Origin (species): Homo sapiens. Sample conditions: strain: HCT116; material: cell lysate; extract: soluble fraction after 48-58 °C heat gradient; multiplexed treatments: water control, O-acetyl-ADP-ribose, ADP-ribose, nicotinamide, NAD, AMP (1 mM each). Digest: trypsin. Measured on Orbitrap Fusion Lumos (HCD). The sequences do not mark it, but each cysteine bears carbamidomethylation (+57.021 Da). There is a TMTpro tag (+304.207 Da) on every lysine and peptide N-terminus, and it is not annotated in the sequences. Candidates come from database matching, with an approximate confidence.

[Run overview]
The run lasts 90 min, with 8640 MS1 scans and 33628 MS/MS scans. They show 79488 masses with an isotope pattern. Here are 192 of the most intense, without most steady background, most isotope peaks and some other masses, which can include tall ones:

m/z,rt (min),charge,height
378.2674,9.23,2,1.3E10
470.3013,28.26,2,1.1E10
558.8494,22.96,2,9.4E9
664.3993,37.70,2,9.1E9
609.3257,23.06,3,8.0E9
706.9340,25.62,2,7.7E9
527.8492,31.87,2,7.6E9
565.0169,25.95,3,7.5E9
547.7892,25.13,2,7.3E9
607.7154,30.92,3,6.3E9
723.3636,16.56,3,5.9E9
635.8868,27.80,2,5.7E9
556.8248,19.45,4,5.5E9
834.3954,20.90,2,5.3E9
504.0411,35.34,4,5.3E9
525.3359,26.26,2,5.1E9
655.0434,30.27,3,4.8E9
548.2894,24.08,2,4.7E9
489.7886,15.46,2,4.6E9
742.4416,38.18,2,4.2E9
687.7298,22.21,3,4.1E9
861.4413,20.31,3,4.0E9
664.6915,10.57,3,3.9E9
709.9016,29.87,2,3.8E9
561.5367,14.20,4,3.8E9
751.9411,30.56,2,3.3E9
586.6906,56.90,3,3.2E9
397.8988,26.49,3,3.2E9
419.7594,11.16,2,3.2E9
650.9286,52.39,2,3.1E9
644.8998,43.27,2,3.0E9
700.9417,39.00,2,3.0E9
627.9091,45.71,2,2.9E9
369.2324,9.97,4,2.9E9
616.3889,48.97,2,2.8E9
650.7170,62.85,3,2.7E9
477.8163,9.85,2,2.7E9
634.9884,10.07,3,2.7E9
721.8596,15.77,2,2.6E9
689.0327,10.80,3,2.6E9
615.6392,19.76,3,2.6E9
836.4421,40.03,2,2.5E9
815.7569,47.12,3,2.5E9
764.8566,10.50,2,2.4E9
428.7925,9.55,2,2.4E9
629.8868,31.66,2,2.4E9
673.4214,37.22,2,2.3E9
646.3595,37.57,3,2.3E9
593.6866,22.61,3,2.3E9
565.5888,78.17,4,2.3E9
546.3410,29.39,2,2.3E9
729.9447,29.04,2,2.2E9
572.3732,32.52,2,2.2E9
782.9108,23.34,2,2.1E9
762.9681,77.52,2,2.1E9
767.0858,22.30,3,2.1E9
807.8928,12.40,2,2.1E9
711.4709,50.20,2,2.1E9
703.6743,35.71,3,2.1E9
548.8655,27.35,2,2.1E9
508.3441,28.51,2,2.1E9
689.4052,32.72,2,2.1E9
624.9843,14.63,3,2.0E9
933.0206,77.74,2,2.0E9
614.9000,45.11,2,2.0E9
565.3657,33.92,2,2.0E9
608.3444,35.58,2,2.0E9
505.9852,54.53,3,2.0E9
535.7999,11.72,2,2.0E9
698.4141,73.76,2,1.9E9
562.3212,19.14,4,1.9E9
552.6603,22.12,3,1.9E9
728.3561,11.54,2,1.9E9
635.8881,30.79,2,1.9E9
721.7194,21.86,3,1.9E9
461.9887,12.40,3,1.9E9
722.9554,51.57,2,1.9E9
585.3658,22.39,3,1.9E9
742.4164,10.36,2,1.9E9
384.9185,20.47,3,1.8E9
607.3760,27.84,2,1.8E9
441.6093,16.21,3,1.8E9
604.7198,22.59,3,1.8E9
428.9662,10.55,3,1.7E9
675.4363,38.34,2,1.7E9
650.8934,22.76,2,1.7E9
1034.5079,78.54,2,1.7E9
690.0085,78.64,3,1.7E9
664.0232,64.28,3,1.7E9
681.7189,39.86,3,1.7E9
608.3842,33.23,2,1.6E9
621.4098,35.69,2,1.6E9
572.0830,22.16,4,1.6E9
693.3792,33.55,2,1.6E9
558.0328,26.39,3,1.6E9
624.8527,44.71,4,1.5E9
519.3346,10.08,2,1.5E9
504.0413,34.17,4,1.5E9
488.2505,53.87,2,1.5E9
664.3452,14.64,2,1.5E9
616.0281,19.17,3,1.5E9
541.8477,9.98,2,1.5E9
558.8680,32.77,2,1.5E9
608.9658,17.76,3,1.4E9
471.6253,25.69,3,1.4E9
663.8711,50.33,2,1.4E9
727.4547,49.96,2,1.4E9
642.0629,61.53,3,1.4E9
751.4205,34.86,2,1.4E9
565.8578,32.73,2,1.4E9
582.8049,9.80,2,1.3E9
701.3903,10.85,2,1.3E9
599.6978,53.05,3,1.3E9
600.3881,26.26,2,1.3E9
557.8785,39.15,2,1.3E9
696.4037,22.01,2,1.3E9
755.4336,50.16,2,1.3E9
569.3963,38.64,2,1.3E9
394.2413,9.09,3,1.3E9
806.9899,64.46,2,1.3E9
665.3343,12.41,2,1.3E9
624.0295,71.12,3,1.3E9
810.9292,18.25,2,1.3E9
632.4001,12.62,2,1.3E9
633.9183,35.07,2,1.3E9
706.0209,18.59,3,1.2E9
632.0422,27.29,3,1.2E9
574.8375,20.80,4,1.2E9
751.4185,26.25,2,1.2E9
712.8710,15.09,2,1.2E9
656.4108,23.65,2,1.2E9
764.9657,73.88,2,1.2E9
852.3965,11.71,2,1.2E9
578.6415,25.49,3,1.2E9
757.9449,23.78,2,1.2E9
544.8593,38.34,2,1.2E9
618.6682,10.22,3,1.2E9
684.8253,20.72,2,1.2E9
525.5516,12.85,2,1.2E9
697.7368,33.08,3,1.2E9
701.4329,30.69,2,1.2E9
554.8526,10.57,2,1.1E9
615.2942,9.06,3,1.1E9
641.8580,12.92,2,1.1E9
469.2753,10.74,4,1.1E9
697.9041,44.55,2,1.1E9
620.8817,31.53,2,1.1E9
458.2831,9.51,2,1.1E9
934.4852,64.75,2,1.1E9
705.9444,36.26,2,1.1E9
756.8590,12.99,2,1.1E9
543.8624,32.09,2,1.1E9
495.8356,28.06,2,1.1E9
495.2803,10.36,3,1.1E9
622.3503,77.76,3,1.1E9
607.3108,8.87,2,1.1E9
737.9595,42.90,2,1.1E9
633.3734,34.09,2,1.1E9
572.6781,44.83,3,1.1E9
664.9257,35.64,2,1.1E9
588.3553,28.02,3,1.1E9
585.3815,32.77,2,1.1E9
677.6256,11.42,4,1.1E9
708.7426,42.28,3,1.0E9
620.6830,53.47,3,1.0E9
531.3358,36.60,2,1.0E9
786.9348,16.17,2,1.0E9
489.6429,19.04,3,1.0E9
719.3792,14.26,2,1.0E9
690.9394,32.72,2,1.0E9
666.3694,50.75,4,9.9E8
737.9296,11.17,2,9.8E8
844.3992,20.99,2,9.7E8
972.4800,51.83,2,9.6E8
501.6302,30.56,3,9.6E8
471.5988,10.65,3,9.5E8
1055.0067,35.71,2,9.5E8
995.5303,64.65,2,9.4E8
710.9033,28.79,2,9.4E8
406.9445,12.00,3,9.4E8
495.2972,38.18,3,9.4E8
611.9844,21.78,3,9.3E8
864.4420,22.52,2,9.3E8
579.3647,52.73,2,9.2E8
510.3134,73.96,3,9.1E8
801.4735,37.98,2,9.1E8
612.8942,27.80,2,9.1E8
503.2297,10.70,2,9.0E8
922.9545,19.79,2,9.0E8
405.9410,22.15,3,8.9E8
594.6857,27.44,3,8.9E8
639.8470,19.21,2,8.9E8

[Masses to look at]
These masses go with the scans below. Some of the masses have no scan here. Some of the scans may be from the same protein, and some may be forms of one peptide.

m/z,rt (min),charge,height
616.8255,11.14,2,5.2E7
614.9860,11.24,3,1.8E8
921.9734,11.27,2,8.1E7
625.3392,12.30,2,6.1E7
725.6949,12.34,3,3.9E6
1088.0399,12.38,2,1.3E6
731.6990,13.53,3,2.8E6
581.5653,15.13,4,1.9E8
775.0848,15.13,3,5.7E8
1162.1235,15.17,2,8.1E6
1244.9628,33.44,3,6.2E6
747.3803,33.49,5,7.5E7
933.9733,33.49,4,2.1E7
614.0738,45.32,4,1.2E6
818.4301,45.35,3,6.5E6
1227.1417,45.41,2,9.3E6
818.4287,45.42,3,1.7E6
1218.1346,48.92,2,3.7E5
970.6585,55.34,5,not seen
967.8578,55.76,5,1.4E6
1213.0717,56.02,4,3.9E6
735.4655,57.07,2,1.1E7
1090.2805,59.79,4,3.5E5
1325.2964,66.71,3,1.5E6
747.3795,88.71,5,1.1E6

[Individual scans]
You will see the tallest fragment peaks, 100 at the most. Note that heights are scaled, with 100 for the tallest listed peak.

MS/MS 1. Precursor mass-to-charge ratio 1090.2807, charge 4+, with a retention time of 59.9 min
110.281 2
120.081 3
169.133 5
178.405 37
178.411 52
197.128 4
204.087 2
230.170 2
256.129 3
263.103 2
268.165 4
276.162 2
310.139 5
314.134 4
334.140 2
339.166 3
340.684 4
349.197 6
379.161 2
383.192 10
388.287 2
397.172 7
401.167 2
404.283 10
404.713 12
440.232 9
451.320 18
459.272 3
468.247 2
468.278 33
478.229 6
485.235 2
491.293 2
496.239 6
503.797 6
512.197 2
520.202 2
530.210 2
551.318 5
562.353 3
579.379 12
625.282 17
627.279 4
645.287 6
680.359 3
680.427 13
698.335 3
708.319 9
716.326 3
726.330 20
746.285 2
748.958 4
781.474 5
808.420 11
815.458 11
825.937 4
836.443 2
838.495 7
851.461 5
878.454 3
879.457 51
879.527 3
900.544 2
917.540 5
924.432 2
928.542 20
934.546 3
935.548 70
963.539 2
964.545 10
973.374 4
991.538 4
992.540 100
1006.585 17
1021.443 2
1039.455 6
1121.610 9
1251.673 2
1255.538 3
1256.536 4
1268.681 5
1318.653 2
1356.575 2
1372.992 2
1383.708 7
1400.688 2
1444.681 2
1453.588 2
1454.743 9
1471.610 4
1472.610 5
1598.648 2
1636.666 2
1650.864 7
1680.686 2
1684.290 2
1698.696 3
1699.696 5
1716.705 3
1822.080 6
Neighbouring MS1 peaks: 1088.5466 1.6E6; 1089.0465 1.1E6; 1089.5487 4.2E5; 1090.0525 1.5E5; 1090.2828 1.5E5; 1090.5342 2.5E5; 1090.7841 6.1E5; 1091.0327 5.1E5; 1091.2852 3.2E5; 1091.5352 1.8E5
Interpretation: VM[Oxidation]EQAIPPDSVETPTDSETDGSTPVADFDAPGTTQK
Match probability: 99%
Source protein: A-kinase anchor protein 12 (AKAP12, Q02952)
Explained peaks: 120.081 (Imm-F), 169.133 (internal-PV-CO), 197.128 (internal-PV), 256.129 (internal-PGT), 263.103 (internal-DF), 268.165 (internal-PVA), 310.139 (internal-PPD), 314.134 (internal-PTD), 334.140 (internal-ADF), 383.192 (internal-PVAD), 397.172 (internal-PPDS), 401.167 (internal-PTDS), 404.283 (b1), 451.320 (y1), 459.272 (y6-H2O^2+), 468.278 (y6^2+), 485.235 (internal-PGTTQ), 496.239 (internal-PPDSV), 503.797 (y7^2+), 530.210 (internal-PTDSE), 551.318 (b2), 562.353 (y2-NH3), 579.379 (y2), 625.282 (internal-PPDSVE), 645.287 (internal-PVADFD), 680.359 (b3), 680.427 (y3), 781.474 (y4), 808.420 (b4), 815.458 (b5-CH4SO), 825.937 (y13^2+), 838.495 (y5), 851.461 (a5), 879.457 (b5), 917.540 (y6-H2O), 928.542 (b6-CH4SO), 935.548 (y6), 964.545 (a6), 992.540 (b6), 1006.585 (y7), 1121.610 (y8), 1268.681 (y9), 1383.708 (y10), 1454.743 (y11), 1650.864 (y13)

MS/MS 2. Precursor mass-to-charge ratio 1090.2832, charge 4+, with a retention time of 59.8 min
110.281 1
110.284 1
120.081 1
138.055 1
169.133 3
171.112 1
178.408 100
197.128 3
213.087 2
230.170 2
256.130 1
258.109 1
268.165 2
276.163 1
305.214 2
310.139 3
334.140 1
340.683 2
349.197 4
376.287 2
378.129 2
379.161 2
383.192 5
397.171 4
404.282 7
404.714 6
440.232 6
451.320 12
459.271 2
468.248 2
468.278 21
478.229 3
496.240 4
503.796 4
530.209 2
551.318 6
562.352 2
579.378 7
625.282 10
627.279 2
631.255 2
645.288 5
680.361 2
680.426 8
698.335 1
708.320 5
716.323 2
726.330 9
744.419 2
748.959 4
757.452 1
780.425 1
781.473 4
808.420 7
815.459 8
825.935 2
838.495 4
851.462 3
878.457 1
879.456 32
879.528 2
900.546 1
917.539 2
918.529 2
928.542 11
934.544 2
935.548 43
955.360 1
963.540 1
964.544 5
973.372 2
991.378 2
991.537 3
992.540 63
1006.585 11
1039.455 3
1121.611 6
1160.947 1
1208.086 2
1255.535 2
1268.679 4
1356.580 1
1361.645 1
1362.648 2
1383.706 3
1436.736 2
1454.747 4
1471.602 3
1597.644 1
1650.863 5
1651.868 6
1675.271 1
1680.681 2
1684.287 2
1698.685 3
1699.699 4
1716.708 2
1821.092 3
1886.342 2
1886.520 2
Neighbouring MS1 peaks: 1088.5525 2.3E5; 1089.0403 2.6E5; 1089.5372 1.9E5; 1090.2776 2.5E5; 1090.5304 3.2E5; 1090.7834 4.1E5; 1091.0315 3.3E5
The same precursor as scan 1 and at about the same time. The peaks in common include scan 1's y7, y7^2+, y8, y9, y10, y11, y13 and y13^2+.
Interpretation: VM[Oxidation]EQAIPPDSVETPTDSETDGSTPVADFDAPGTTQK
Match probability: 99%
Source protein: A-kinase anchor protein 12 (AKAP12, Q02952)
Explained peaks: 120.081 (Imm-F), 169.133 (internal-PV-CO), 171.112 (internal-VA), 197.128 (internal-PV), 213.087 (internal-PD), 256.130 (internal-PGT), 258.109 (internal-EQ), 268.165 (internal-PVA), 305.214 (tag ion), 310.139 (internal-PPD), 334.140 (internal-ADF), 376.287 (a1), 378.129 (internal-DFD), 383.192 (internal-PVAD), 397.171 (internal-PPDS), 404.282 (b1), 451.320 (y1), 459.271 (y6-H2O^2+), 468.278 (y6^2+), 496.240 (internal-PPDSV), 503.796 (y7^2+), 530.209 (internal-PTDSE), 551.318 (b2), 562.352 (y2-NH3), 579.378 (y2), 625.282 (internal-PPDSVE), 631.255 (internal-PTDSET), 645.288 (internal-PVADFD), 680.361 (b3), 680.426 (y3), 744.419 (b4-CH4SO), 780.425 (a4), 781.473 (y4), 808.420 (b4), 815.459 (b5-CH4SO), 825.935 (y13^2+), 838.495 (y5), 851.462 (a5), 879.456 (b5), 917.539 (y6-H2O), 918.529 (y6-NH3), 928.542 (b6-CH4SO), 935.548 (y6), 964.544 (a6), 992.540 (b6), 1006.585 (y7), 1121.611 (y8), 1268.679 (y9), 1362.648 (y24-H2O^2+), 1383.706 (y10), 1436.736 (y11-H2O), 1454.747 (y11), 1650.863 (y13), 1651.868 (y13 M+1), 1675.271 (y30-NH3^2+)

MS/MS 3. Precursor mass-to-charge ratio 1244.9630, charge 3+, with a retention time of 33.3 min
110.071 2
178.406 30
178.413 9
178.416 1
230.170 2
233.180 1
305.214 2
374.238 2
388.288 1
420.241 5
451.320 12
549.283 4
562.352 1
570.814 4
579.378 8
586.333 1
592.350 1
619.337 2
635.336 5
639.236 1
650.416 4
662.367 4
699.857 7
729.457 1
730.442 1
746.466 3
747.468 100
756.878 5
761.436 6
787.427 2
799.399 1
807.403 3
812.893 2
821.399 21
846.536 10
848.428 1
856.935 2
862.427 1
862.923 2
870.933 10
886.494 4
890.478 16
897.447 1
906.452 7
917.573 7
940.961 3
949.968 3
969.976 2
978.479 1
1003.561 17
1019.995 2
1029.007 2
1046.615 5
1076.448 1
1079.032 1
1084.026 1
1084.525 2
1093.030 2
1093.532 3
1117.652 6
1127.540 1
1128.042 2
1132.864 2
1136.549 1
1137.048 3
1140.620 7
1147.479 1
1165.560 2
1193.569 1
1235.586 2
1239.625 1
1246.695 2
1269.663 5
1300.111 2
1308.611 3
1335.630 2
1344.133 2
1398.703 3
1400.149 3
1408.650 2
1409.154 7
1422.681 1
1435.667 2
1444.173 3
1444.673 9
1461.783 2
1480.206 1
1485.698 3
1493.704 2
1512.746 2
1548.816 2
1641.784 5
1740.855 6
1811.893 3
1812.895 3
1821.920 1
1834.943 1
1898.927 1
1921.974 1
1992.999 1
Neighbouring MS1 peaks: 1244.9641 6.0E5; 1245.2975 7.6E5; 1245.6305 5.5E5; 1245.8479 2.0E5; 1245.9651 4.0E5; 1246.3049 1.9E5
Interpretation: DEIVEIHEENEVASGTQSGGTEAEAVPAQK
Match probability: 99%
Source protein: A-kinase anchor protein 12 (AKAP12, Q02952)
Explained peaks: 110.071 (Imm-H), 305.214 (tag ion), 374.238 (y4^2+), 420.241 (b1), 451.320 (y1), 549.283 (b2), 562.352 (y2-NH3), 570.814 (b7^2+), 579.378 (y2), 635.336 (b8^2+), 650.416 (y3), 662.367 (b3), 699.857 (b9^2+), 729.457 (y4-H2O), 730.442 (y4-NH3), 747.468 (y4), 756.878 (b10^2+), 761.436 (b4), 812.893 (b11-NH3^2+), 821.399 (b11^2+), 846.536 (y5), 862.427 (b12-NH3^2+), 862.923 (b12-NH3^2+ M+1), 870.933 (b12^2+), 890.478 (b5), 897.447 (b13-H2O^2+), 906.452 (b13^2+), 917.573 (y6), 940.961 (b14-H2O^2+), 949.968 (b14^2+), 978.479 (b15^2+), 1003.561 (b6), 1019.995 (b16-H2O^2+), 1029.007 (b16^2+), 1046.615 (y7), 1084.026 (b17-H2O^2+), 1084.525 (b17-NH3^2+), 1093.030 (b17^2+), 1093.532 (b17^2+ M+1), 1117.652 (y8), 1127.540 (b18-H2O^2+), 1128.042 (b18-NH3^2+), 1136.549 (b18^2+), 1137.048 (b18^2+ M+1), 1140.620 (b7), 1193.569 (b20^2+), 1235.586 (b21-NH3^2+), 1246.695 (y9), 1269.663 (b8), 1300.111 (b22-NH3^2+), 1308.611 (b22^2+), 1335.630 (b23-NH3^2+), 1344.133 (b23^2+), 1398.703 (b9), 1400.149 (b24-NH3^2+), 1408.650 (b24^2+), 1409.154 (b24^2+ M+1), 1435.667 (b25-NH3^2+), 1444.173 (b25^2+), 1444.673 (b25^2+ M+1), 1461.783 (y12), 1493.704 (b26^2+), 1512.746 (b10), 1548.816 (y13), 1641.784 (b11), 1740.855 (b12), 1811.893 (b13), 1812.895 (b13 M+1), 1834.943 (y16), 1898.927 (b14), 1921.974 (y17), 1992.999 (y18)

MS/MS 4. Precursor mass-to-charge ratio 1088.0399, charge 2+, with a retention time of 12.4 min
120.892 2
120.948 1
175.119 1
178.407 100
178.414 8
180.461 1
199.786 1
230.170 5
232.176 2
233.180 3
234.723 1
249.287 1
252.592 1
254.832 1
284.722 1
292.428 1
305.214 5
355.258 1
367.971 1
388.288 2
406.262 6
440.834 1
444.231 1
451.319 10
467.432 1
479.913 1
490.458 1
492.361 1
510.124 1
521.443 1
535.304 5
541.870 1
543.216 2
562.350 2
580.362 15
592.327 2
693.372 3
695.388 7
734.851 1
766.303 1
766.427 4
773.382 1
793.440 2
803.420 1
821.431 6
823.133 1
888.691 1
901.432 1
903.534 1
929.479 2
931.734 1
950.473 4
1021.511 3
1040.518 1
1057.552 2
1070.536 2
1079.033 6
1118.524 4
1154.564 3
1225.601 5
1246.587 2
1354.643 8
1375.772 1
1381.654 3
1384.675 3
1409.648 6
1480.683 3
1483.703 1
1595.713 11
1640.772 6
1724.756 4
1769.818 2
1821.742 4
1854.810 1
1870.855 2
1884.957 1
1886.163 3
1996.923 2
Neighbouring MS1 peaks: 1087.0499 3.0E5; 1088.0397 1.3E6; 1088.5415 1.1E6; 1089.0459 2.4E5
Interpretation: TEGTQEAD[Dehydrated]QYADEK
Match probability: 90%
Source protein: A-kinase anchor protein 12 (AKAP12, Q02952)
Explained peaks: 305.214 (tag ion), 406.262 (b1), 451.319 (y1), 535.304 (b2), 562.350 (y2-H2O), 580.362 (y2), 592.327 (b3), 693.372 (b4), 695.388 (y3), 766.427 (y4), 793.440 (a5), 803.420 (b5-H2O), 821.431 (b5), 950.473 (b6), 1021.511 (b7), 1040.518 (y6-NH3), 1057.552 (y6), 1079.033 (precursor-H2O^2+), 1118.524 (b8), 1154.564 (y7), 1225.601 (y8), 1246.587 (b9), 1354.643 (y9), 1381.654 (a10), 1409.648 (b10), 1480.683 (b11), 1595.713 (b12), 1640.772 (y12), 1724.756 (b13), 1769.818 (y13)

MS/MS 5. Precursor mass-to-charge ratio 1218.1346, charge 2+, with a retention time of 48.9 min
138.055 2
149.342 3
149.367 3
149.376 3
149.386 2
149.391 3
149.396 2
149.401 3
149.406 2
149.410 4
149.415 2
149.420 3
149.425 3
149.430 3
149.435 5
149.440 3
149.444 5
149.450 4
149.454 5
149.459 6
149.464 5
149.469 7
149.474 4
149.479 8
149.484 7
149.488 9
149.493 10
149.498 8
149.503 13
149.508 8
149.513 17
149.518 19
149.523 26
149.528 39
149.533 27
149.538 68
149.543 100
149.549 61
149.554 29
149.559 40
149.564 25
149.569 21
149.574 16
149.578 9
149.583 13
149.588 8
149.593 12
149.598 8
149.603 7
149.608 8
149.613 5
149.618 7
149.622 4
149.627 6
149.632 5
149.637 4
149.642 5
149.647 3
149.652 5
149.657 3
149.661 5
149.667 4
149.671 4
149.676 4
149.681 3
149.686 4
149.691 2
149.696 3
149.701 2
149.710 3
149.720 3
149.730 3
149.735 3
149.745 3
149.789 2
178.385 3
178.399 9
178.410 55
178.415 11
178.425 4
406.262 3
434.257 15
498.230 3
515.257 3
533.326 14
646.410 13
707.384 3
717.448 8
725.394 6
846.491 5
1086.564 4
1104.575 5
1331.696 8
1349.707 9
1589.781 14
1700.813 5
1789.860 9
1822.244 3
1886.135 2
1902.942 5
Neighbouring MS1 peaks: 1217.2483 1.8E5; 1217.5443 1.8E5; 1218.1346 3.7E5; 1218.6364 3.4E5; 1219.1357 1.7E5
Interpretation: EVIAEEEPPT[Dehydrated]VTEPLPENR
Match probability: 15%
Alternatives: EVIAEEEPPTVT[Dehydrated]EPLPENR - 15%; EVIAEEEPPTVTE[Dehydrated]PLPENR - 5%
Source protein: A-kinase anchor protein 12 (AKAP12, Q02952), if the peptide is right
Explained peaks (top candidate): 406.262 (a1), 434.257 (b1), 498.230 (y4-NH3), 515.257 (y4), 533.326 (b2), 646.410 (b3), 707.384 (y6-H2O), 717.448 (b4), 725.394 (y6), 846.491 (b5), 1086.564 (b7-H2O), 1104.575 (b7), 1331.696 (y12), 1589.781 (y14), 1700.813 (y15-H2O), 1789.860 (y16), 1902.942 (y17)

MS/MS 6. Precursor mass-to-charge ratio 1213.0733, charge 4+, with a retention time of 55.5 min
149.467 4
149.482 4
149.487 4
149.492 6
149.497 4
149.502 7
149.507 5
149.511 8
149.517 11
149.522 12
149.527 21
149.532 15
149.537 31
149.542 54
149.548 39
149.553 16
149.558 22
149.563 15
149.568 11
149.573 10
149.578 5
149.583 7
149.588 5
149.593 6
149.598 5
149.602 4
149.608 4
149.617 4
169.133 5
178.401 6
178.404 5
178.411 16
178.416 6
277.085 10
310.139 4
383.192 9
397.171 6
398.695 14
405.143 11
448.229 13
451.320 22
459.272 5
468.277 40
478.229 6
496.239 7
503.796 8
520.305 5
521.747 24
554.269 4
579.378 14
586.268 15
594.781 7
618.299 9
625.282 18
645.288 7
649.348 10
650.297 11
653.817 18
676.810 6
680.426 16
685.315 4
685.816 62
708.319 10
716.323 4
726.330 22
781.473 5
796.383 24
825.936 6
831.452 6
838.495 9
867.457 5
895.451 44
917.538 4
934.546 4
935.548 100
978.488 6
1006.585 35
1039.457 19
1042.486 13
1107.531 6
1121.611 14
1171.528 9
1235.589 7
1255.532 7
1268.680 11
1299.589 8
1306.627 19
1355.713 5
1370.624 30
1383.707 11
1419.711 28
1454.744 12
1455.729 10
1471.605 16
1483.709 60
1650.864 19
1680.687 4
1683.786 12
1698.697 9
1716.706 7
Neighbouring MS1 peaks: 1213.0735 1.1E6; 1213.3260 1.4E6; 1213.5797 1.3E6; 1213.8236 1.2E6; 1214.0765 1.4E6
Relative to scan 2, this peptide measures about 491.16 Da heavier. Shared peaks include that scan's y7, y7^2+, y8, y9, y10, y11, y13 and y13^2+. Shifted by that mass: scan 2's b1 to 895.451 (b5 here), b2 to 1042.486 (b6 here), b3 to 1171.528 (b7 here), b4 to 1299.589 (b8 here), b5 to 1370.624 (b9 here).
Interpretation: SQEM[Oxidation]VM[Oxidation]EQAIPPDSVETPTDSETDGSTPVADFDAPGTTQK
Match probability: 99%
Source protein: A-kinase anchor protein 12 (AKAP12, Q02952)
Explained peaks: 277.085 (internal-EM[Oxidation]), 310.139 (internal-PPD), 383.192 (internal-PVAD), 397.171 (internal-PPDS), 405.143 (internal-QEM[Oxidation]), 451.320 (y1), 459.272 (y6-H2O^2+), 468.277 (y6^2+), 496.239 (internal-PPDSV), 503.796 (y7^2+), 520.305 (b2), 579.378 (y2), 625.282 (internal-PPDSVE), 645.288 (internal-PVADFD), 649.348 (b3), 680.426 (y3), 781.473 (y4), 796.383 (b4), 825.936 (y13^2+), 831.452 (b5-CH4SO), 838.495 (y5), 867.457 (y14-H2O^2+), 895.451 (b5), 917.538 (y6-H2O), 935.548 (y6), 978.488 (b6-CH4SO), 1006.585 (y7), 1042.486 (b6), 1107.531 (b7-CH4SO), 1121.611 (y8), 1171.528 (b7), 1235.589 (b8-CH4SO), 1268.680 (y9), 1299.589 (b8), 1306.627 (b9-CH4SO), 1370.624 (b9), 1383.707 (y10), 1419.711 (b10-CH4SO), 1454.744 (y11), 1483.709 (b10), 1650.864 (y13), 1683.786 (y30^2+)

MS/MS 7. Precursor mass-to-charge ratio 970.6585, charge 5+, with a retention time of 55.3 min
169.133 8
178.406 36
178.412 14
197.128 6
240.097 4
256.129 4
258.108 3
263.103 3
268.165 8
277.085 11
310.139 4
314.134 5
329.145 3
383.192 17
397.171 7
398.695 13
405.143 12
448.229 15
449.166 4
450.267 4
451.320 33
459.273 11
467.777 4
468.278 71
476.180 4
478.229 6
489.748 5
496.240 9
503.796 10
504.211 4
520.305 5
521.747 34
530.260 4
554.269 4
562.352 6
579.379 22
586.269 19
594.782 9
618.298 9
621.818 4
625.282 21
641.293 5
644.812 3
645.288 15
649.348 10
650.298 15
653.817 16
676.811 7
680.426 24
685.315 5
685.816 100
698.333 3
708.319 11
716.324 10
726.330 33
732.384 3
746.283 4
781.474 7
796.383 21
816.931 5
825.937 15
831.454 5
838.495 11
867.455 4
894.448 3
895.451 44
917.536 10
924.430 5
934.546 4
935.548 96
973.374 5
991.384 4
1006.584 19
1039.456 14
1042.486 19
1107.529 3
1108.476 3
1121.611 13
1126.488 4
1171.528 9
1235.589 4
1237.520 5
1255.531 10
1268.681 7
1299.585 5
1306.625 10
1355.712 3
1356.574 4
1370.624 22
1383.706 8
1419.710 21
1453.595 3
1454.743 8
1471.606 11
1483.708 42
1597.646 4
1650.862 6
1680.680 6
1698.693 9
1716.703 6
The same neutral mass as scan 6, in a different charge state and at about the same time. The peaks in common include scan 6's y7, y7^2+, y8, y9, y10, y11, y13 and y13^2+.
Interpretation: SQEM[Oxidation]VM[Oxidation]EQAIPPDSVETPTDSETDGSTPVADFDAPGTTQK
Match probability: 99%
Source protein: A-kinase anchor protein 12 (AKAP12, Q02952)
Explained peaks: 169.133 (internal-PV-CO), 197.128 (internal-PV), 240.097 (internal-QE-H2O), 256.129 (internal-PGT), 258.108 (internal-QE), 263.103 (internal-DF), 268.165 (internal-PVA), 277.085 (internal-EM[Oxidation]), 310.139 (internal-PPD), 314.134 (internal-PTD), 329.145 (internal-EQA), 383.192 (internal-PVAD), 397.171 (internal-PPDS), 405.143 (internal-QEM[Oxidation]), 449.166 (internal-ADFD), 451.320 (y1), 459.273 (y6-H2O^2+), 468.278 (y6^2+), 476.180 (internal-M[Oxidation]EQA), 496.240 (internal-PPDSV), 503.796 (y7^2+), 504.211 (internal-QEM[Oxidation]V), 520.305 (b2), 530.260 (internal-PVADF), 562.352 (y2-NH3), 579.379 (y2), 625.282 (internal-PPDSVE), 645.288 (internal-PVADFD), 649.348 (b3), 680.426 (y3), 732.384 (b4-CH4SO), 781.474 (y4), 796.383 (b4), 816.931 (y13-H2O^2+), 825.937 (y13^2+), 831.454 (b5-CH4SO), 838.495 (y5), 867.455 (y14-H2O^2+), 895.451 (b5), 917.536 (y6-H2O), 935.548 (y6), 1006.584 (y7), 1042.486 (b6), 1107.529 (b7-CH4SO), 1121.611 (y8), 1171.528 (b7), 1235.589 (b8-CH4SO), 1268.681 (y9), 1299.585 (b8), 1306.625 (b9-CH4SO), 1370.624 (b9), 1383.706 (y10), 1419.710 (b10-CH4SO), 1454.743 (y11), 1483.708 (b10), 1650.862 (y13)

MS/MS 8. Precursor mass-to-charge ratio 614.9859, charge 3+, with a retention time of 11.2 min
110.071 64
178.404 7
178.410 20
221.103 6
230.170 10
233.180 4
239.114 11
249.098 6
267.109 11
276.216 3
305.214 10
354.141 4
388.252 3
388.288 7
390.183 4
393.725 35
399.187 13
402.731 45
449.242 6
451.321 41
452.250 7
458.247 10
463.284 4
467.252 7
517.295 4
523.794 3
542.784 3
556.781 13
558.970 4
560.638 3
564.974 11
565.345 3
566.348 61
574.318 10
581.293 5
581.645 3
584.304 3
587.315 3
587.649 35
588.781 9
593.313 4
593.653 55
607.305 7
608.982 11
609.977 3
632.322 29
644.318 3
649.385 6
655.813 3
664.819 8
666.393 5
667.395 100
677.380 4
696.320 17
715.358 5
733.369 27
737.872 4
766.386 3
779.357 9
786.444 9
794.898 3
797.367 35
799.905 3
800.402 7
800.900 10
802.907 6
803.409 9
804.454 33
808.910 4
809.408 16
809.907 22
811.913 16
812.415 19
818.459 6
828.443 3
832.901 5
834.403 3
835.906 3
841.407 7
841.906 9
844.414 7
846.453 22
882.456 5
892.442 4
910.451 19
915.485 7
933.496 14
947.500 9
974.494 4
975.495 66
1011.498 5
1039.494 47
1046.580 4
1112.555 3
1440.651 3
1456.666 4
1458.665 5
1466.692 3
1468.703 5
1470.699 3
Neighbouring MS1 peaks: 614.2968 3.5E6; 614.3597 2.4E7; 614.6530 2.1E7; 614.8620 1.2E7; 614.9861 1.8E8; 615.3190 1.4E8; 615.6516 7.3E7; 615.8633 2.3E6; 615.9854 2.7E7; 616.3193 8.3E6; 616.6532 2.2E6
Interpretation: M[Oxidation]EDTLEHTDK
Match probability: 99%
Source protein: A-kinase anchor protein 12 (AKAP12, Q02952)
Explained peaks: 110.071 (Imm-H), 221.103 (internal-HT-H2O), 239.114 (internal-HT), 249.098 (internal-EH-H2O), 267.109 (internal-EH), 305.214 (tag ion), 354.141 (internal-HTD), 393.725 (y4-H2O^2+), 402.731 (y4^2+), 451.321 (y1), 452.250 (b1), 458.247 (y5-H2O^2+), 467.252 (y5^2+), 517.295 (b2-CH4SO), 523.794 (y6^2+), 566.348 (y2), 574.318 (y7^2+), 581.293 (b2), 588.781 (b7^2+), 593.653 (precursor-CH4SO^3+), 608.982 (precursor-H2O^3+), 632.322 (b3-CH4SO), 649.385 (y3-H2O), 667.395 (y3), 696.320 (b3), 733.369 (b4-CH4SO), 779.357 (b4-H2O), 786.444 (y4-H2O), 797.367 (b4), 804.454 (y4), 846.453 (b5-CH4SO), 882.456 (a5), 892.442 (b5-H2O), 910.451 (b5), 915.485 (y5-H2O), 933.496 (y5), 975.495 (b6-CH4SO), 1011.498 (a6), 1039.494 (b6), 1046.580 (y6), 1112.555 (b7-CH4SO)

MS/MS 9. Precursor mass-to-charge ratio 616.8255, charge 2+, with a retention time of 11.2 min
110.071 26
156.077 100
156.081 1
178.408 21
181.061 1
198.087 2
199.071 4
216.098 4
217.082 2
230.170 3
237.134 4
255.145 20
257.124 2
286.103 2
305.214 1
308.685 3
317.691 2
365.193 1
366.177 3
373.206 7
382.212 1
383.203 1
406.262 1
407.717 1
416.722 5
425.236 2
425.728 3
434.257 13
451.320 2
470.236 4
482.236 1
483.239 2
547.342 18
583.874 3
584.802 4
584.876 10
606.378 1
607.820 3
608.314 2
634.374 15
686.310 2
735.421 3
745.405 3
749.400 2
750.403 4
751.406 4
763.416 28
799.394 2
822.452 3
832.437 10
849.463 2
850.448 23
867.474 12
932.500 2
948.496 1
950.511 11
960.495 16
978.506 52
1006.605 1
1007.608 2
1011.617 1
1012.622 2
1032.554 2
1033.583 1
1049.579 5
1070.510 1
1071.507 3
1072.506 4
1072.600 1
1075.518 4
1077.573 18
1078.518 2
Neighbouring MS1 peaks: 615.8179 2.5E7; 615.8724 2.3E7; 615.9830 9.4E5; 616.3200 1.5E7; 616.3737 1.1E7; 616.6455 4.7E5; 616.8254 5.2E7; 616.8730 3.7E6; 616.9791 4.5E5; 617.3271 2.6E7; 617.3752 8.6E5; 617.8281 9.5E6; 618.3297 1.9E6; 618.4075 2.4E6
Interpretation: ELSESQVH
Match probability: 99%
Source protein: A-kinase anchor protein 12 (AKAP12, Q02952)
Explained peaks: 110.071 (Imm-H), 156.077 (y1), 198.087 (internal-SQ-H2O), 199.071 (internal-SE-H2O), 216.098 (internal-SQ), 217.082 (internal-SE), 237.134 (y2-H2O), 255.145 (y2), 305.214 (tag ion), 365.193 (y3-H2O), 366.177 (y3-NH3), 383.203 (y3), 406.262 (a1), 434.257 (b1), 470.236 (y4), 547.342 (b2), 606.378 (a3), 607.820 (precursor-H2O^2+), 608.314 (precursor-NH3^2+), 634.374 (b3), 686.310 (y6), 735.421 (a4), 745.405 (b4-H2O), 763.416 (b4), 799.394 (y7), 822.452 (a5), 832.437 (b5-H2O), 850.448 (b5), 950.511 (a6), 960.495 (b6-H2O), 978.506 (b6), 1049.579 (a7), 1077.573 (b7)

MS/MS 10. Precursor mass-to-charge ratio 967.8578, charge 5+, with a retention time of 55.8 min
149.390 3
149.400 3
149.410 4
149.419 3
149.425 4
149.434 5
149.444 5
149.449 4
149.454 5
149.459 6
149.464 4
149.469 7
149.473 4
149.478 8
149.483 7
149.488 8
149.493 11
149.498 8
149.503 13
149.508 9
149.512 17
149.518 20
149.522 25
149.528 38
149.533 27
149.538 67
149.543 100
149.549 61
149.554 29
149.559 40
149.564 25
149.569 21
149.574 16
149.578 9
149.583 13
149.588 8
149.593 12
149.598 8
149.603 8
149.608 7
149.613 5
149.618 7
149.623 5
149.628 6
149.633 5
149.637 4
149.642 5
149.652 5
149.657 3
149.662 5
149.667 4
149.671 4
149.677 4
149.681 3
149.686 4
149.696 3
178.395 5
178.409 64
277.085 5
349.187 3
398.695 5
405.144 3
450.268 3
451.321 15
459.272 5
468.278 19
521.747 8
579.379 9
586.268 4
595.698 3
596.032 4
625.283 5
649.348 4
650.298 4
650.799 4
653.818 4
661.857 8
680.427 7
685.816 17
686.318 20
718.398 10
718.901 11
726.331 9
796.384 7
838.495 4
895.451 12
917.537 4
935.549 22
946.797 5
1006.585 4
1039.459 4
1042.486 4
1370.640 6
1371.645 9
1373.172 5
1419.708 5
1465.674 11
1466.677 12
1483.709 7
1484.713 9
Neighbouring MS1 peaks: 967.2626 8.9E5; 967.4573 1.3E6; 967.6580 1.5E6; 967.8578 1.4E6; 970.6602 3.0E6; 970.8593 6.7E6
Interpretation: SQEM[Oxidation]VMEQ[Deamidated]AIPPDSVETPTDSETDGSTPVADFDAPGTTQK selected as M+1
Match probability: 75%
Alternatives: SQEM[Oxidation]VMEQAIPPDSVETPTDSETDGSTPVADFDAPGTTQK selected as M+2 - 15%
Source protein: A-kinase anchor protein 12 (AKAP12, Q02952)
Explained peaks (top candidate): 451.321 (y1), 459.272 (y6-H2O^2+), 468.278 (y6^2+), 579.379 (y2), 649.348 (b3), 680.427 (y3), 796.384 (b4), 838.495 (y5), 895.451 (b5), 917.537 (y6-H2O), 935.549 (y6), 1006.585 (y7), 1371.645 (y24^2+)

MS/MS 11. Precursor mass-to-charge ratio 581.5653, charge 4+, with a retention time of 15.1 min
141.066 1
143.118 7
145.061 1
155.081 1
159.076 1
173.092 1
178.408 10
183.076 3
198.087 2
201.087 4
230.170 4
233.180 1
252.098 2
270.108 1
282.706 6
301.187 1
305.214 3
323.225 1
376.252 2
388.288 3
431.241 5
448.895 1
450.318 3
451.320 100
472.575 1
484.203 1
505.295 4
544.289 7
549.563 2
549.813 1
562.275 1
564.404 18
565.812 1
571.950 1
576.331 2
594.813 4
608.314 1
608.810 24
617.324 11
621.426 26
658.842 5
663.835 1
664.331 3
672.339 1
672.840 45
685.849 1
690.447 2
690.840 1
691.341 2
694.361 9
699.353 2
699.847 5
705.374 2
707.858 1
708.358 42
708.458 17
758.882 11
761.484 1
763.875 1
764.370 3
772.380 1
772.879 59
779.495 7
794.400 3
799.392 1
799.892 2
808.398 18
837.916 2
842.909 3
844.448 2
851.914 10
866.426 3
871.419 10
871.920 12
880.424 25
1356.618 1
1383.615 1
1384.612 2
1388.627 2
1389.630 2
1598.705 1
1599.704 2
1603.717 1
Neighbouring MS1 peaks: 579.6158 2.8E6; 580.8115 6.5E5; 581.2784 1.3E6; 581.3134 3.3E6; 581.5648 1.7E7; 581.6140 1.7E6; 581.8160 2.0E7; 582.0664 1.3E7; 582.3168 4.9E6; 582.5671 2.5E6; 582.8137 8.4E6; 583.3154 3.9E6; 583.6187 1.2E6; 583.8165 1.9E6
Interpretation: AEAERPEEQAEASGLK
Match probability: 99%
Source protein: A-kinase anchor protein 12 (AKAP12, Q02952)
Explained peaks: 141.066 (internal-AS-H2O), 145.061 (internal-SG), 159.076 (internal-AS), 173.092 (internal-EA-CO), 183.076 (internal-EA-H2O), 201.087 (internal-EA), 282.706 (y2^2+), 305.214 (tag ion), 376.252 (b1), 431.241 (b5^2+), 451.320 (y1), 484.203 (internal-PEEQ), 505.295 (b2), 544.289 (b7^2+), 564.404 (y2), 576.331 (b3), 608.810 (b8^2+), 621.426 (y3), 663.835 (b9-H2O^2+), 664.331 (b9-NH3^2+), 672.840 (b9^2+), 690.447 (y4-H2O), 699.353 (b10-H2O^2+), 699.847 (b10-NH3^2+), 705.374 (b4), 708.358 (b10^2+), 708.458 (y4), 761.484 (y5-H2O), 763.875 (b11-H2O^2+), 764.370 (b11-NH3^2+), 772.879 (b11^2+), 779.495 (y5), 799.392 (b12-H2O^2+), 799.892 (b12-NH3^2+), 808.398 (b12^2+), 842.909 (b13-H2O^2+), 844.448 (b5-NH3), 851.914 (b13^2+), 871.419 (b14-H2O^2+), 871.920 (b14-H2O^2+ M+1), 880.424 (b14^2+)

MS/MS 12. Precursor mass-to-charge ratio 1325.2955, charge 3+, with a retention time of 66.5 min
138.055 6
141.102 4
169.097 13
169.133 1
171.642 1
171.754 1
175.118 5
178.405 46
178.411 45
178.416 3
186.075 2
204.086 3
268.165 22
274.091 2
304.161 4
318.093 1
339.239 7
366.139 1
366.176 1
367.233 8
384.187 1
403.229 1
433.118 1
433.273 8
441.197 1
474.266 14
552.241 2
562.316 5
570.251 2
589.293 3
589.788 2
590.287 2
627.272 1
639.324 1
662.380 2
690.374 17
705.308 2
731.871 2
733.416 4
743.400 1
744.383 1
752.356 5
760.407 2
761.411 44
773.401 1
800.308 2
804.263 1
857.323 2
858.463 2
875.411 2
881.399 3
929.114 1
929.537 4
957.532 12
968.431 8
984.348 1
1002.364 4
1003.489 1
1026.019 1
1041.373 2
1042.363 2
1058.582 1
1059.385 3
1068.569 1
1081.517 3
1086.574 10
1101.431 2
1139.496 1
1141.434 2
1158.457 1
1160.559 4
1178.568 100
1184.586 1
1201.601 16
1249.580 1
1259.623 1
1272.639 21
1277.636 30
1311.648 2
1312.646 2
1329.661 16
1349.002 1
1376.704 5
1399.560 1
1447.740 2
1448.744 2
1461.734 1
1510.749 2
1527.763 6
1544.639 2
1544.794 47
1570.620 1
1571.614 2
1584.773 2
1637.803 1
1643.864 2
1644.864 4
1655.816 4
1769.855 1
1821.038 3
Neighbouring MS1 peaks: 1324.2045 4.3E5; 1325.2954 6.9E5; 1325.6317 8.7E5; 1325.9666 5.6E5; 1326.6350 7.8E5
Interpretation: QEQAPVEDAGPTGANEDDSDVPAVVPLSEYDAVER
Match probability: 99%
Source protein: A-kinase anchor protein 12 (AKAP12, Q02952)
Explained peaks: 141.102 (internal-AP-CO), 169.097 (internal-AP), 175.118 (y1), 268.165 (internal-APV), 304.161 (y2), 318.093 (internal-DDS), 367.233 (internal-VPAV), 403.229 (y3), 433.118 (internal-DDSD), 433.273 (b1), 441.197 (internal-PVED), 474.266 (y4), 562.316 (b2), 570.251 (internal-PTGANE), 589.293 (y5), 589.788 (y10^2+), 590.287 (y10^2+ M+1), 639.324 (y11^2+), 662.380 (a3), 690.374 (b3), 705.308 (internal-PLSEYD), 733.416 (a4), 743.400 (b4-H2O), 744.383 (b4-NH3), 752.356 (y6), 761.411 (b4), 858.463 (b5), 881.399 (y7), 929.537 (a6), 957.532 (b6), 968.431 (y8), 1058.582 (a7), 1068.569 (b7-H2O), 1081.517 (y9), 1086.574 (b7), 1160.559 (y10-H2O), 1178.568 (y10), 1201.601 (b8), 1259.623 (y11-H2O), 1272.639 (b9), 1277.636 (y11), 1311.648 (b10-H2O), 1312.646 (b10-H2O M+1), 1329.661 (b10), 1376.704 (y12), 1447.740 (y13), 1448.744 (y13 M+1), 1527.763 (b12), 1544.794 (y14), 1584.773 (b13), 1637.803 (b14-H2O), 1643.864 (y15), 1644.864 (y15 M+1), 1655.816 (b14), 1769.855 (b15)

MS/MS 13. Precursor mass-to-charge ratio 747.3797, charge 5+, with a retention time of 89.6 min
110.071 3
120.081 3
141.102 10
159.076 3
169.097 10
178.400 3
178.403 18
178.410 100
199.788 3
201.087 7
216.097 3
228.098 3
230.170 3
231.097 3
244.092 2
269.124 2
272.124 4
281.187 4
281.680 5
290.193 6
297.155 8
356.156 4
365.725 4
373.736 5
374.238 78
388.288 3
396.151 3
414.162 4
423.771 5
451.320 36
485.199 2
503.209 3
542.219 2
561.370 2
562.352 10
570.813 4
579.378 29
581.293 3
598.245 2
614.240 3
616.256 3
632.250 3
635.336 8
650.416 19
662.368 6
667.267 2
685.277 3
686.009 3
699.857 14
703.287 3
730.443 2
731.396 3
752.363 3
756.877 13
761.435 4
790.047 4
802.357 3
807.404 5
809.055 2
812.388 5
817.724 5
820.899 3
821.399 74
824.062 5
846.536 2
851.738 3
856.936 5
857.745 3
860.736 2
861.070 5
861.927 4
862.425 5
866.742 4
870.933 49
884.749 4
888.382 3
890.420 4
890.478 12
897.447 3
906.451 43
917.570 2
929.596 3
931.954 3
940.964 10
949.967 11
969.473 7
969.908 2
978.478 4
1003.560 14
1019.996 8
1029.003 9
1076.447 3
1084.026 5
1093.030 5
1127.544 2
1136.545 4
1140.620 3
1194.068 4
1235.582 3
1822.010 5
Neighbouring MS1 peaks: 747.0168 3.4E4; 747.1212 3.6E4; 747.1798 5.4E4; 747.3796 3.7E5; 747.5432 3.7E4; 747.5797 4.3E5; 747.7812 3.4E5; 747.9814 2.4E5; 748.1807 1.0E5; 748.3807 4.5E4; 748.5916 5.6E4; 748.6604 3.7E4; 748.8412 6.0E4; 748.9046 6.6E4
Same neutral mass as scan 3, in a different charge state, but 56 min later. Shared peaks include scan 3's b17^2+, b18^2+, y1, y2, y3, y4^2+, y5 and y6.
Interpretation: DEIVEIHEENEVASGTQSGGTEAEAVPAQK
Match probability: 99%
Source protein: A-kinase anchor protein 12 (AKAP12, Q02952)
Explained peaks: 110.071 (Imm-H), 141.102 (internal-PA-CO), 159.076 (internal-AS), 169.097 (internal-PA), 201.087 (internal-EA), 216.097 (internal-QS), 231.097 (internal-TE), 244.092 (internal-EN), 272.124 (internal-AEA), 281.680 (y2-NH3^2+), 290.193 (y2^2+), 297.155 (internal-PAQ), 365.725 (y4-NH3^2+), 374.238 (y4^2+), 396.151 (internal-HEE), 423.771 (y5^2+), 451.320 (y1), 561.370 (y2-H2O), 562.352 (y2-NH3), 570.813 (b7^2+), 579.378 (y2), 635.336 (b8^2+), 650.416 (y3), 662.368 (b3), 699.857 (b9^2+), 730.443 (y4-NH3), 731.396 (y12^2+), 756.877 (b10^2+), 761.435 (b4), 812.388 (b11-H2O^2+), 821.399 (b11^2+), 846.536 (y5), 861.927 (b12-H2O^2+), 862.425 (b12-NH3^2+), 870.933 (b12^2+), 890.478 (b5), 897.447 (b13-H2O^2+), 906.451 (b13^2+), 917.570 (y6), 940.964 (b14-H2O^2+), 949.967 (b14^2+), 969.473 (b15-H2O^2+), 978.478 (b15^2+), 1003.560 (b6), 1019.996 (b16-H2O^2+), 1029.003 (b16^2+), 1084.026 (b17-H2O^2+), 1093.030 (b17^2+), 1127.544 (b18-H2O^2+), 1136.545 (b18^2+), 1140.620 (b7), 1235.582 (b21-NH3^2+)

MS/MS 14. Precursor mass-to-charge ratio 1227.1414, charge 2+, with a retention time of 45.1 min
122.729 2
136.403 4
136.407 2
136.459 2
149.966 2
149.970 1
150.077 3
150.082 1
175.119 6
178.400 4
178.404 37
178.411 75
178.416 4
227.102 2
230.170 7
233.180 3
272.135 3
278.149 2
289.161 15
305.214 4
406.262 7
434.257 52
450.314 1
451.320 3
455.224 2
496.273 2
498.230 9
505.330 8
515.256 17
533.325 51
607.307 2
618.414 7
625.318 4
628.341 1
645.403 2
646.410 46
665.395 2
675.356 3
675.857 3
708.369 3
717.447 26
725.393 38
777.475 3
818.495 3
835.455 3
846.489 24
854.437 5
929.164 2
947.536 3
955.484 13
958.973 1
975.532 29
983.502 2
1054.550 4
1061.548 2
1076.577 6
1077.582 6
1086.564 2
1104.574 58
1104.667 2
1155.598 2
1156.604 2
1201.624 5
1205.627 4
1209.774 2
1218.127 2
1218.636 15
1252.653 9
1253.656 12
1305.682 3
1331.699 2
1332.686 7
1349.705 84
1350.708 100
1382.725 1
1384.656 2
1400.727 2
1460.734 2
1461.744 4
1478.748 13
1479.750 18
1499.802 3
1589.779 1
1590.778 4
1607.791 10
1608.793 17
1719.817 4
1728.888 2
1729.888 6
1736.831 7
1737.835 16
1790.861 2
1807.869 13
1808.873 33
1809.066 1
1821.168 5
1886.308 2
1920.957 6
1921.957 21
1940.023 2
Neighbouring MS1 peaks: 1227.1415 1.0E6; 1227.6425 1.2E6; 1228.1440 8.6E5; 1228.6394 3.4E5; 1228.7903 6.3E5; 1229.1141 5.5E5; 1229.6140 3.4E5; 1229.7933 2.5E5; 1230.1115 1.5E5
Interpretation: EVIAEEEPPTVTEPLPENR
Match probability: 99%
Source protein: A-kinase anchor protein 12 (AKAP12, Q02952)
Explained peaks: 175.119 (y1), 227.102 (internal-EP), 272.135 (y2-NH3), 289.161 (y2), 305.214 (tag ion), 406.262 (a1), 434.257 (b1), 496.273 (internal-PPTVT), 498.230 (y4-NH3), 505.330 (a2), 515.256 (y4), 533.325 (b2), 618.414 (a3), 625.318 (internal-PPTVTE), 628.341 (y5), 646.410 (b3), 675.356 (y12^2+), 675.857 (y12^2+ M+1), 708.369 (y6-NH3), 717.447 (b4), 725.393 (y6), 818.495 (a5), 846.489 (b5), 854.437 (y7), 947.536 (a6), 955.484 (y8), 975.532 (b6), 1054.550 (y9), 1076.577 (a7), 1077.582 (a7 M+1), 1086.564 (b7-H2O), 1104.574 (b7), 1155.598 (y10), 1156.604 (y10 M+1), 1201.624 (b8), 1218.127 (precursor-H2O^2+), 1218.636 (precursor-NH3^2+), 1252.653 (y11), 1253.656 (y11 M+1), 1331.699 (y12-H2O), 1332.686 (y12-NH3), 1349.705 (y12), 1350.708 (y12 M+1), 1460.734 (y13-H2O), 1478.748 (y13), 1479.750 (y13 M+1), 1589.779 (y14-H2O), 1590.778 (y14-NH3), 1607.791 (y14), 1608.793 (y14 M+1), 1719.817 (y15-NH3), 1728.888 (b13), 1736.831 (y15), 1807.869 (y16), 1920.957 (y17)

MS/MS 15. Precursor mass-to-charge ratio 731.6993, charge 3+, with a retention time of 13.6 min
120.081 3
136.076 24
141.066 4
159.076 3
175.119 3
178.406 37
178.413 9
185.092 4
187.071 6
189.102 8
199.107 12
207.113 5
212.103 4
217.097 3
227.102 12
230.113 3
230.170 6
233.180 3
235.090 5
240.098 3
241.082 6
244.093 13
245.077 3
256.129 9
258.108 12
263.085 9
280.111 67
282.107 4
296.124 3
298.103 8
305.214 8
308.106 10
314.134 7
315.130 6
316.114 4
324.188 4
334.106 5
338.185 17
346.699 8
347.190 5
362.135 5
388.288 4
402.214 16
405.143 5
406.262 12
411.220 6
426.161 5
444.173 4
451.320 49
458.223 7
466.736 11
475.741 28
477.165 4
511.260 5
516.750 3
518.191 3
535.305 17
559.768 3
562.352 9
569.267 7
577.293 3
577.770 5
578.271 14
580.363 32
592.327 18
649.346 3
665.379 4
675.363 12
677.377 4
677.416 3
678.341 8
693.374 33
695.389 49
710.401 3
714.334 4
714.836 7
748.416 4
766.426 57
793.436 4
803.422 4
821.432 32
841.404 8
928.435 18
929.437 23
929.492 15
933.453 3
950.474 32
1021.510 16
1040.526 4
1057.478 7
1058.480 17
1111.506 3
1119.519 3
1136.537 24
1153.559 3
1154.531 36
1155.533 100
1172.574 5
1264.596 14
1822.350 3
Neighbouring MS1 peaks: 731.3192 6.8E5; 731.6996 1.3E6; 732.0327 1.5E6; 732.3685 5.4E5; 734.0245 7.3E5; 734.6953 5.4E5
Compared with scan 4, the neutral mass is about 18.01 Da heavier. Shared peaks include that scan's b4, b5, b6, b7, y1, y2, y3 and y4. Moved by the same mass: scan 4's b8 to 1136.537, b9 to 1264.596, y7 to 1172.574.
Interpretation: TEGTQEADQYADEK
Match probability: 99%
Source protein: A-kinase anchor protein 12 (AKAP12, Q02952)
Explained peaks: 136.076 (Imm-Y), 141.066 (internal-GT-H2O), 159.076 (internal-GT), 187.071 (internal-EG), 212.103 (internal-TQ-H2O), 230.113 (internal-TQ), 240.098 (internal-QE-H2O), 244.093 (internal-DQ), 245.077 (internal-DE), 258.108 (internal-QE), 298.103 (internal-EAD-H2O), 305.214 (tag ion), 315.130 (internal-ADQ), 316.114 (internal-EAD), 406.262 (b1), 444.173 (internal-QEAD), 451.320 (y1), 535.305 (b2), 562.352 (y2-H2O), 580.363 (y2), 592.327 (b3), 665.379 (a4), 675.363 (b4-H2O), 677.377 (y3-H2O), 693.374 (b4), 695.389 (y3), 748.416 (y4-H2O), 766.426 (y4), 793.436 (a5), 803.422 (b5-H2O), 821.432 (b5), 929.492 (y5), 933.453 (b6-NH3), 950.474 (b6), 1021.510 (b7), 1040.526 (y6-NH3), 1119.519 (b8-NH3), 1136.537 (b8), 1172.574 (y7), 1264.596 (b9)

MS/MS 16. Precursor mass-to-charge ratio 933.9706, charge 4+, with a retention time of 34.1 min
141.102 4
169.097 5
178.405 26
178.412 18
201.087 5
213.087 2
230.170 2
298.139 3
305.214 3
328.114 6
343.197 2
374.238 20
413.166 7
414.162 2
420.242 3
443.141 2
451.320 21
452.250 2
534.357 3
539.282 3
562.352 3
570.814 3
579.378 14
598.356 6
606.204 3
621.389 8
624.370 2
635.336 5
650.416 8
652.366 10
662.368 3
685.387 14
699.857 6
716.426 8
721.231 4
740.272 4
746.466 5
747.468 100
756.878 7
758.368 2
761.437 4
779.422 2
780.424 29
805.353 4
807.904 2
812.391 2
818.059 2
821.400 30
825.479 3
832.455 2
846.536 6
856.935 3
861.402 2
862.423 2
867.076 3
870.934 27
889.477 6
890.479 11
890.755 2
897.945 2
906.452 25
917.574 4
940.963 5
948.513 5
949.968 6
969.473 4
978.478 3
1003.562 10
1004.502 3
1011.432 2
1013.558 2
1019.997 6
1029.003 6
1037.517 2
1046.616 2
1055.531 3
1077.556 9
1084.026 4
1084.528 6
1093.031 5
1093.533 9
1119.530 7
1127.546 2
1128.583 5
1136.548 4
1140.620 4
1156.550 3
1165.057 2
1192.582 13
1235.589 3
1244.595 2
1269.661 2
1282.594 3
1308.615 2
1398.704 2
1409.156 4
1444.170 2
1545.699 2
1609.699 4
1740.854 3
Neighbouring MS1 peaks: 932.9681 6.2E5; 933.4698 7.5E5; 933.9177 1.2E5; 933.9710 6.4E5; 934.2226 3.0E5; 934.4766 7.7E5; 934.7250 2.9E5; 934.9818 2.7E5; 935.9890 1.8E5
Same neutral mass as scan 13, at another charge, but 55 min earlier. The peaks in common include that scan's b17^2+, b18^2+, y1, y2, y3, y4^2+, y5 and y6.
Interpretation: DEIVEIHEENEVASGTQSGGTEAEAVPAQK
Match probability: 99%
Source protein: A-kinase anchor protein 12 (AKAP12, Q02952)
Explained peaks: 141.102 (internal-PA-CO), 169.097 (internal-PA), 201.087 (internal-EA), 305.214 (tag ion), 374.238 (y4^2+), 420.242 (b1), 451.320 (y1), 562.352 (y2-NH3), 570.814 (b7^2+), 579.378 (y2), 635.336 (b8^2+), 650.416 (y3), 662.368 (b3), 699.857 (b9^2+), 747.468 (y4), 756.878 (b10^2+), 761.437 (b4), 812.391 (b11-H2O^2+), 821.400 (b11^2+), 846.536 (y5), 862.423 (b12-NH3^2+), 870.934 (b12^2+), 890.479 (b5), 897.945 (b13-NH3^2+), 906.452 (b13^2+), 917.574 (y6), 940.963 (b14-H2O^2+), 949.968 (b14^2+), 969.473 (b15-H2O^2+), 978.478 (b15^2+), 1003.562 (b6), 1019.997 (b16-H2O^2+), 1029.003 (b16^2+), 1046.616 (y7), 1084.026 (b17-H2O^2+), 1084.528 (b17-NH3^2+), 1093.031 (b17^2+), 1093.533 (b17^2+ M+1), 1127.546 (b18-H2O^2+), 1136.548 (b18^2+), 1140.620 (b7), 1156.550 (b19-NH3^2+), 1165.057 (b19^2+), 1235.589 (b21-NH3^2+), 1269.661 (b8), 1308.615 (b22^2+), 1398.704 (b9), 1444.170 (b25^2+), 1740.854 (b12)

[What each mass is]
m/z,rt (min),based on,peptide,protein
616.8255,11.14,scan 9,ELSESQVH,AKAP12
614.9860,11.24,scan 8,M[Oxidation]EDTLEHTDK,AKAP12
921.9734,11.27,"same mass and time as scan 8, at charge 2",M[Oxidation]EDTLEHTDK,AKAP12
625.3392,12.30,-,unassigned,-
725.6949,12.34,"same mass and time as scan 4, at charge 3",TEGTQEAD[Dehydrated]QYADEK,AKAP12
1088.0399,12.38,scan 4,TEGTQEAD[Dehydrated]QYADEK,AKAP12
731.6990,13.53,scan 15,TEGTQEADQYADEK,AKAP12
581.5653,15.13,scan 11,AEAERPEEQAEASGLK,AKAP12
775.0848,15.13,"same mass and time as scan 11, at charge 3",AEAERPEEQAEASGLK,AKAP12
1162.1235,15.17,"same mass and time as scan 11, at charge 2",AEAERPEEQAEASGLK,AKAP12
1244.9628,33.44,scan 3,DEIVEIHEENEVASGTQSGGTEAEAVPAQK,AKAP12
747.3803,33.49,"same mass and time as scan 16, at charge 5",DEIVEIHEENEVASGTQSGGTEAEAVPAQK,AKAP12
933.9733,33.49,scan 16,DEIVEIHEENEVASGTQSGGTEAEAVPAQK,AKAP12
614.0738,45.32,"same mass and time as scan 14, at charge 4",EVIAEEEPPTVTEPLPENR,AKAP12
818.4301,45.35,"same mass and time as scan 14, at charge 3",EVIAEEEPPTVTEPLPENR,AKAP12
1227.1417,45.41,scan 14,EVIAEEEPPTVTEPLPENR,AKAP12
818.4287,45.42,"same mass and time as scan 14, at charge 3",EVIAEEEPPTVTEPLPENR,AKAP12
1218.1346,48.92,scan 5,EVIAEEEPPT[Dehydrated]VTEPLPENR (only a guess),"AKAP12, if the peptide is right"
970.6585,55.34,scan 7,SQEM[Oxidation]VM[Oxidation]EQAIPPDSVETPTDSETDGSTPVADFDAPGTTQK,AKAP12
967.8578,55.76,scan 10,SQEM[Oxidation]VMEQ[Deamidated]AIPPDSVETPTDSETDGSTPVADFDAPGTTQK selected as M+1 (uncertain),AKAP12
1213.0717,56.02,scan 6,SQEM[Oxidation]VM[Oxidation]EQAIPPDSVETPTDSETDGSTPVADFDAPGTTQK,AKAP12
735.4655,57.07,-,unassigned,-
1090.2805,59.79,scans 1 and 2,VM[Oxidation]EQAIPPDSVETPTDSETDGSTPVADFDAPGTTQK,AKAP12
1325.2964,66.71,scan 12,QEQAPVEDAGPTGANEDDSDVPAVVPLSEYDAVER,AKAP12
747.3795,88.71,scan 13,DEIVEIHEENEVASGTQSGGTEAEAVPAQK,AKAP12

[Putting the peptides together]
- Scans 1, 2, 3, 4, 6, 7, 8, 9, 10, 11, 12, 13, 14, 15 and 16: 9 peptides of A-kinase anchor protein 12 (AKAP12, Q02952). These scans cover residues 823-857, 883-890, 940-958, 1072-1087, 1149-1218, 1239-1248 and 1261-1274 of its 1782 residues. Scan 5 may belong here too.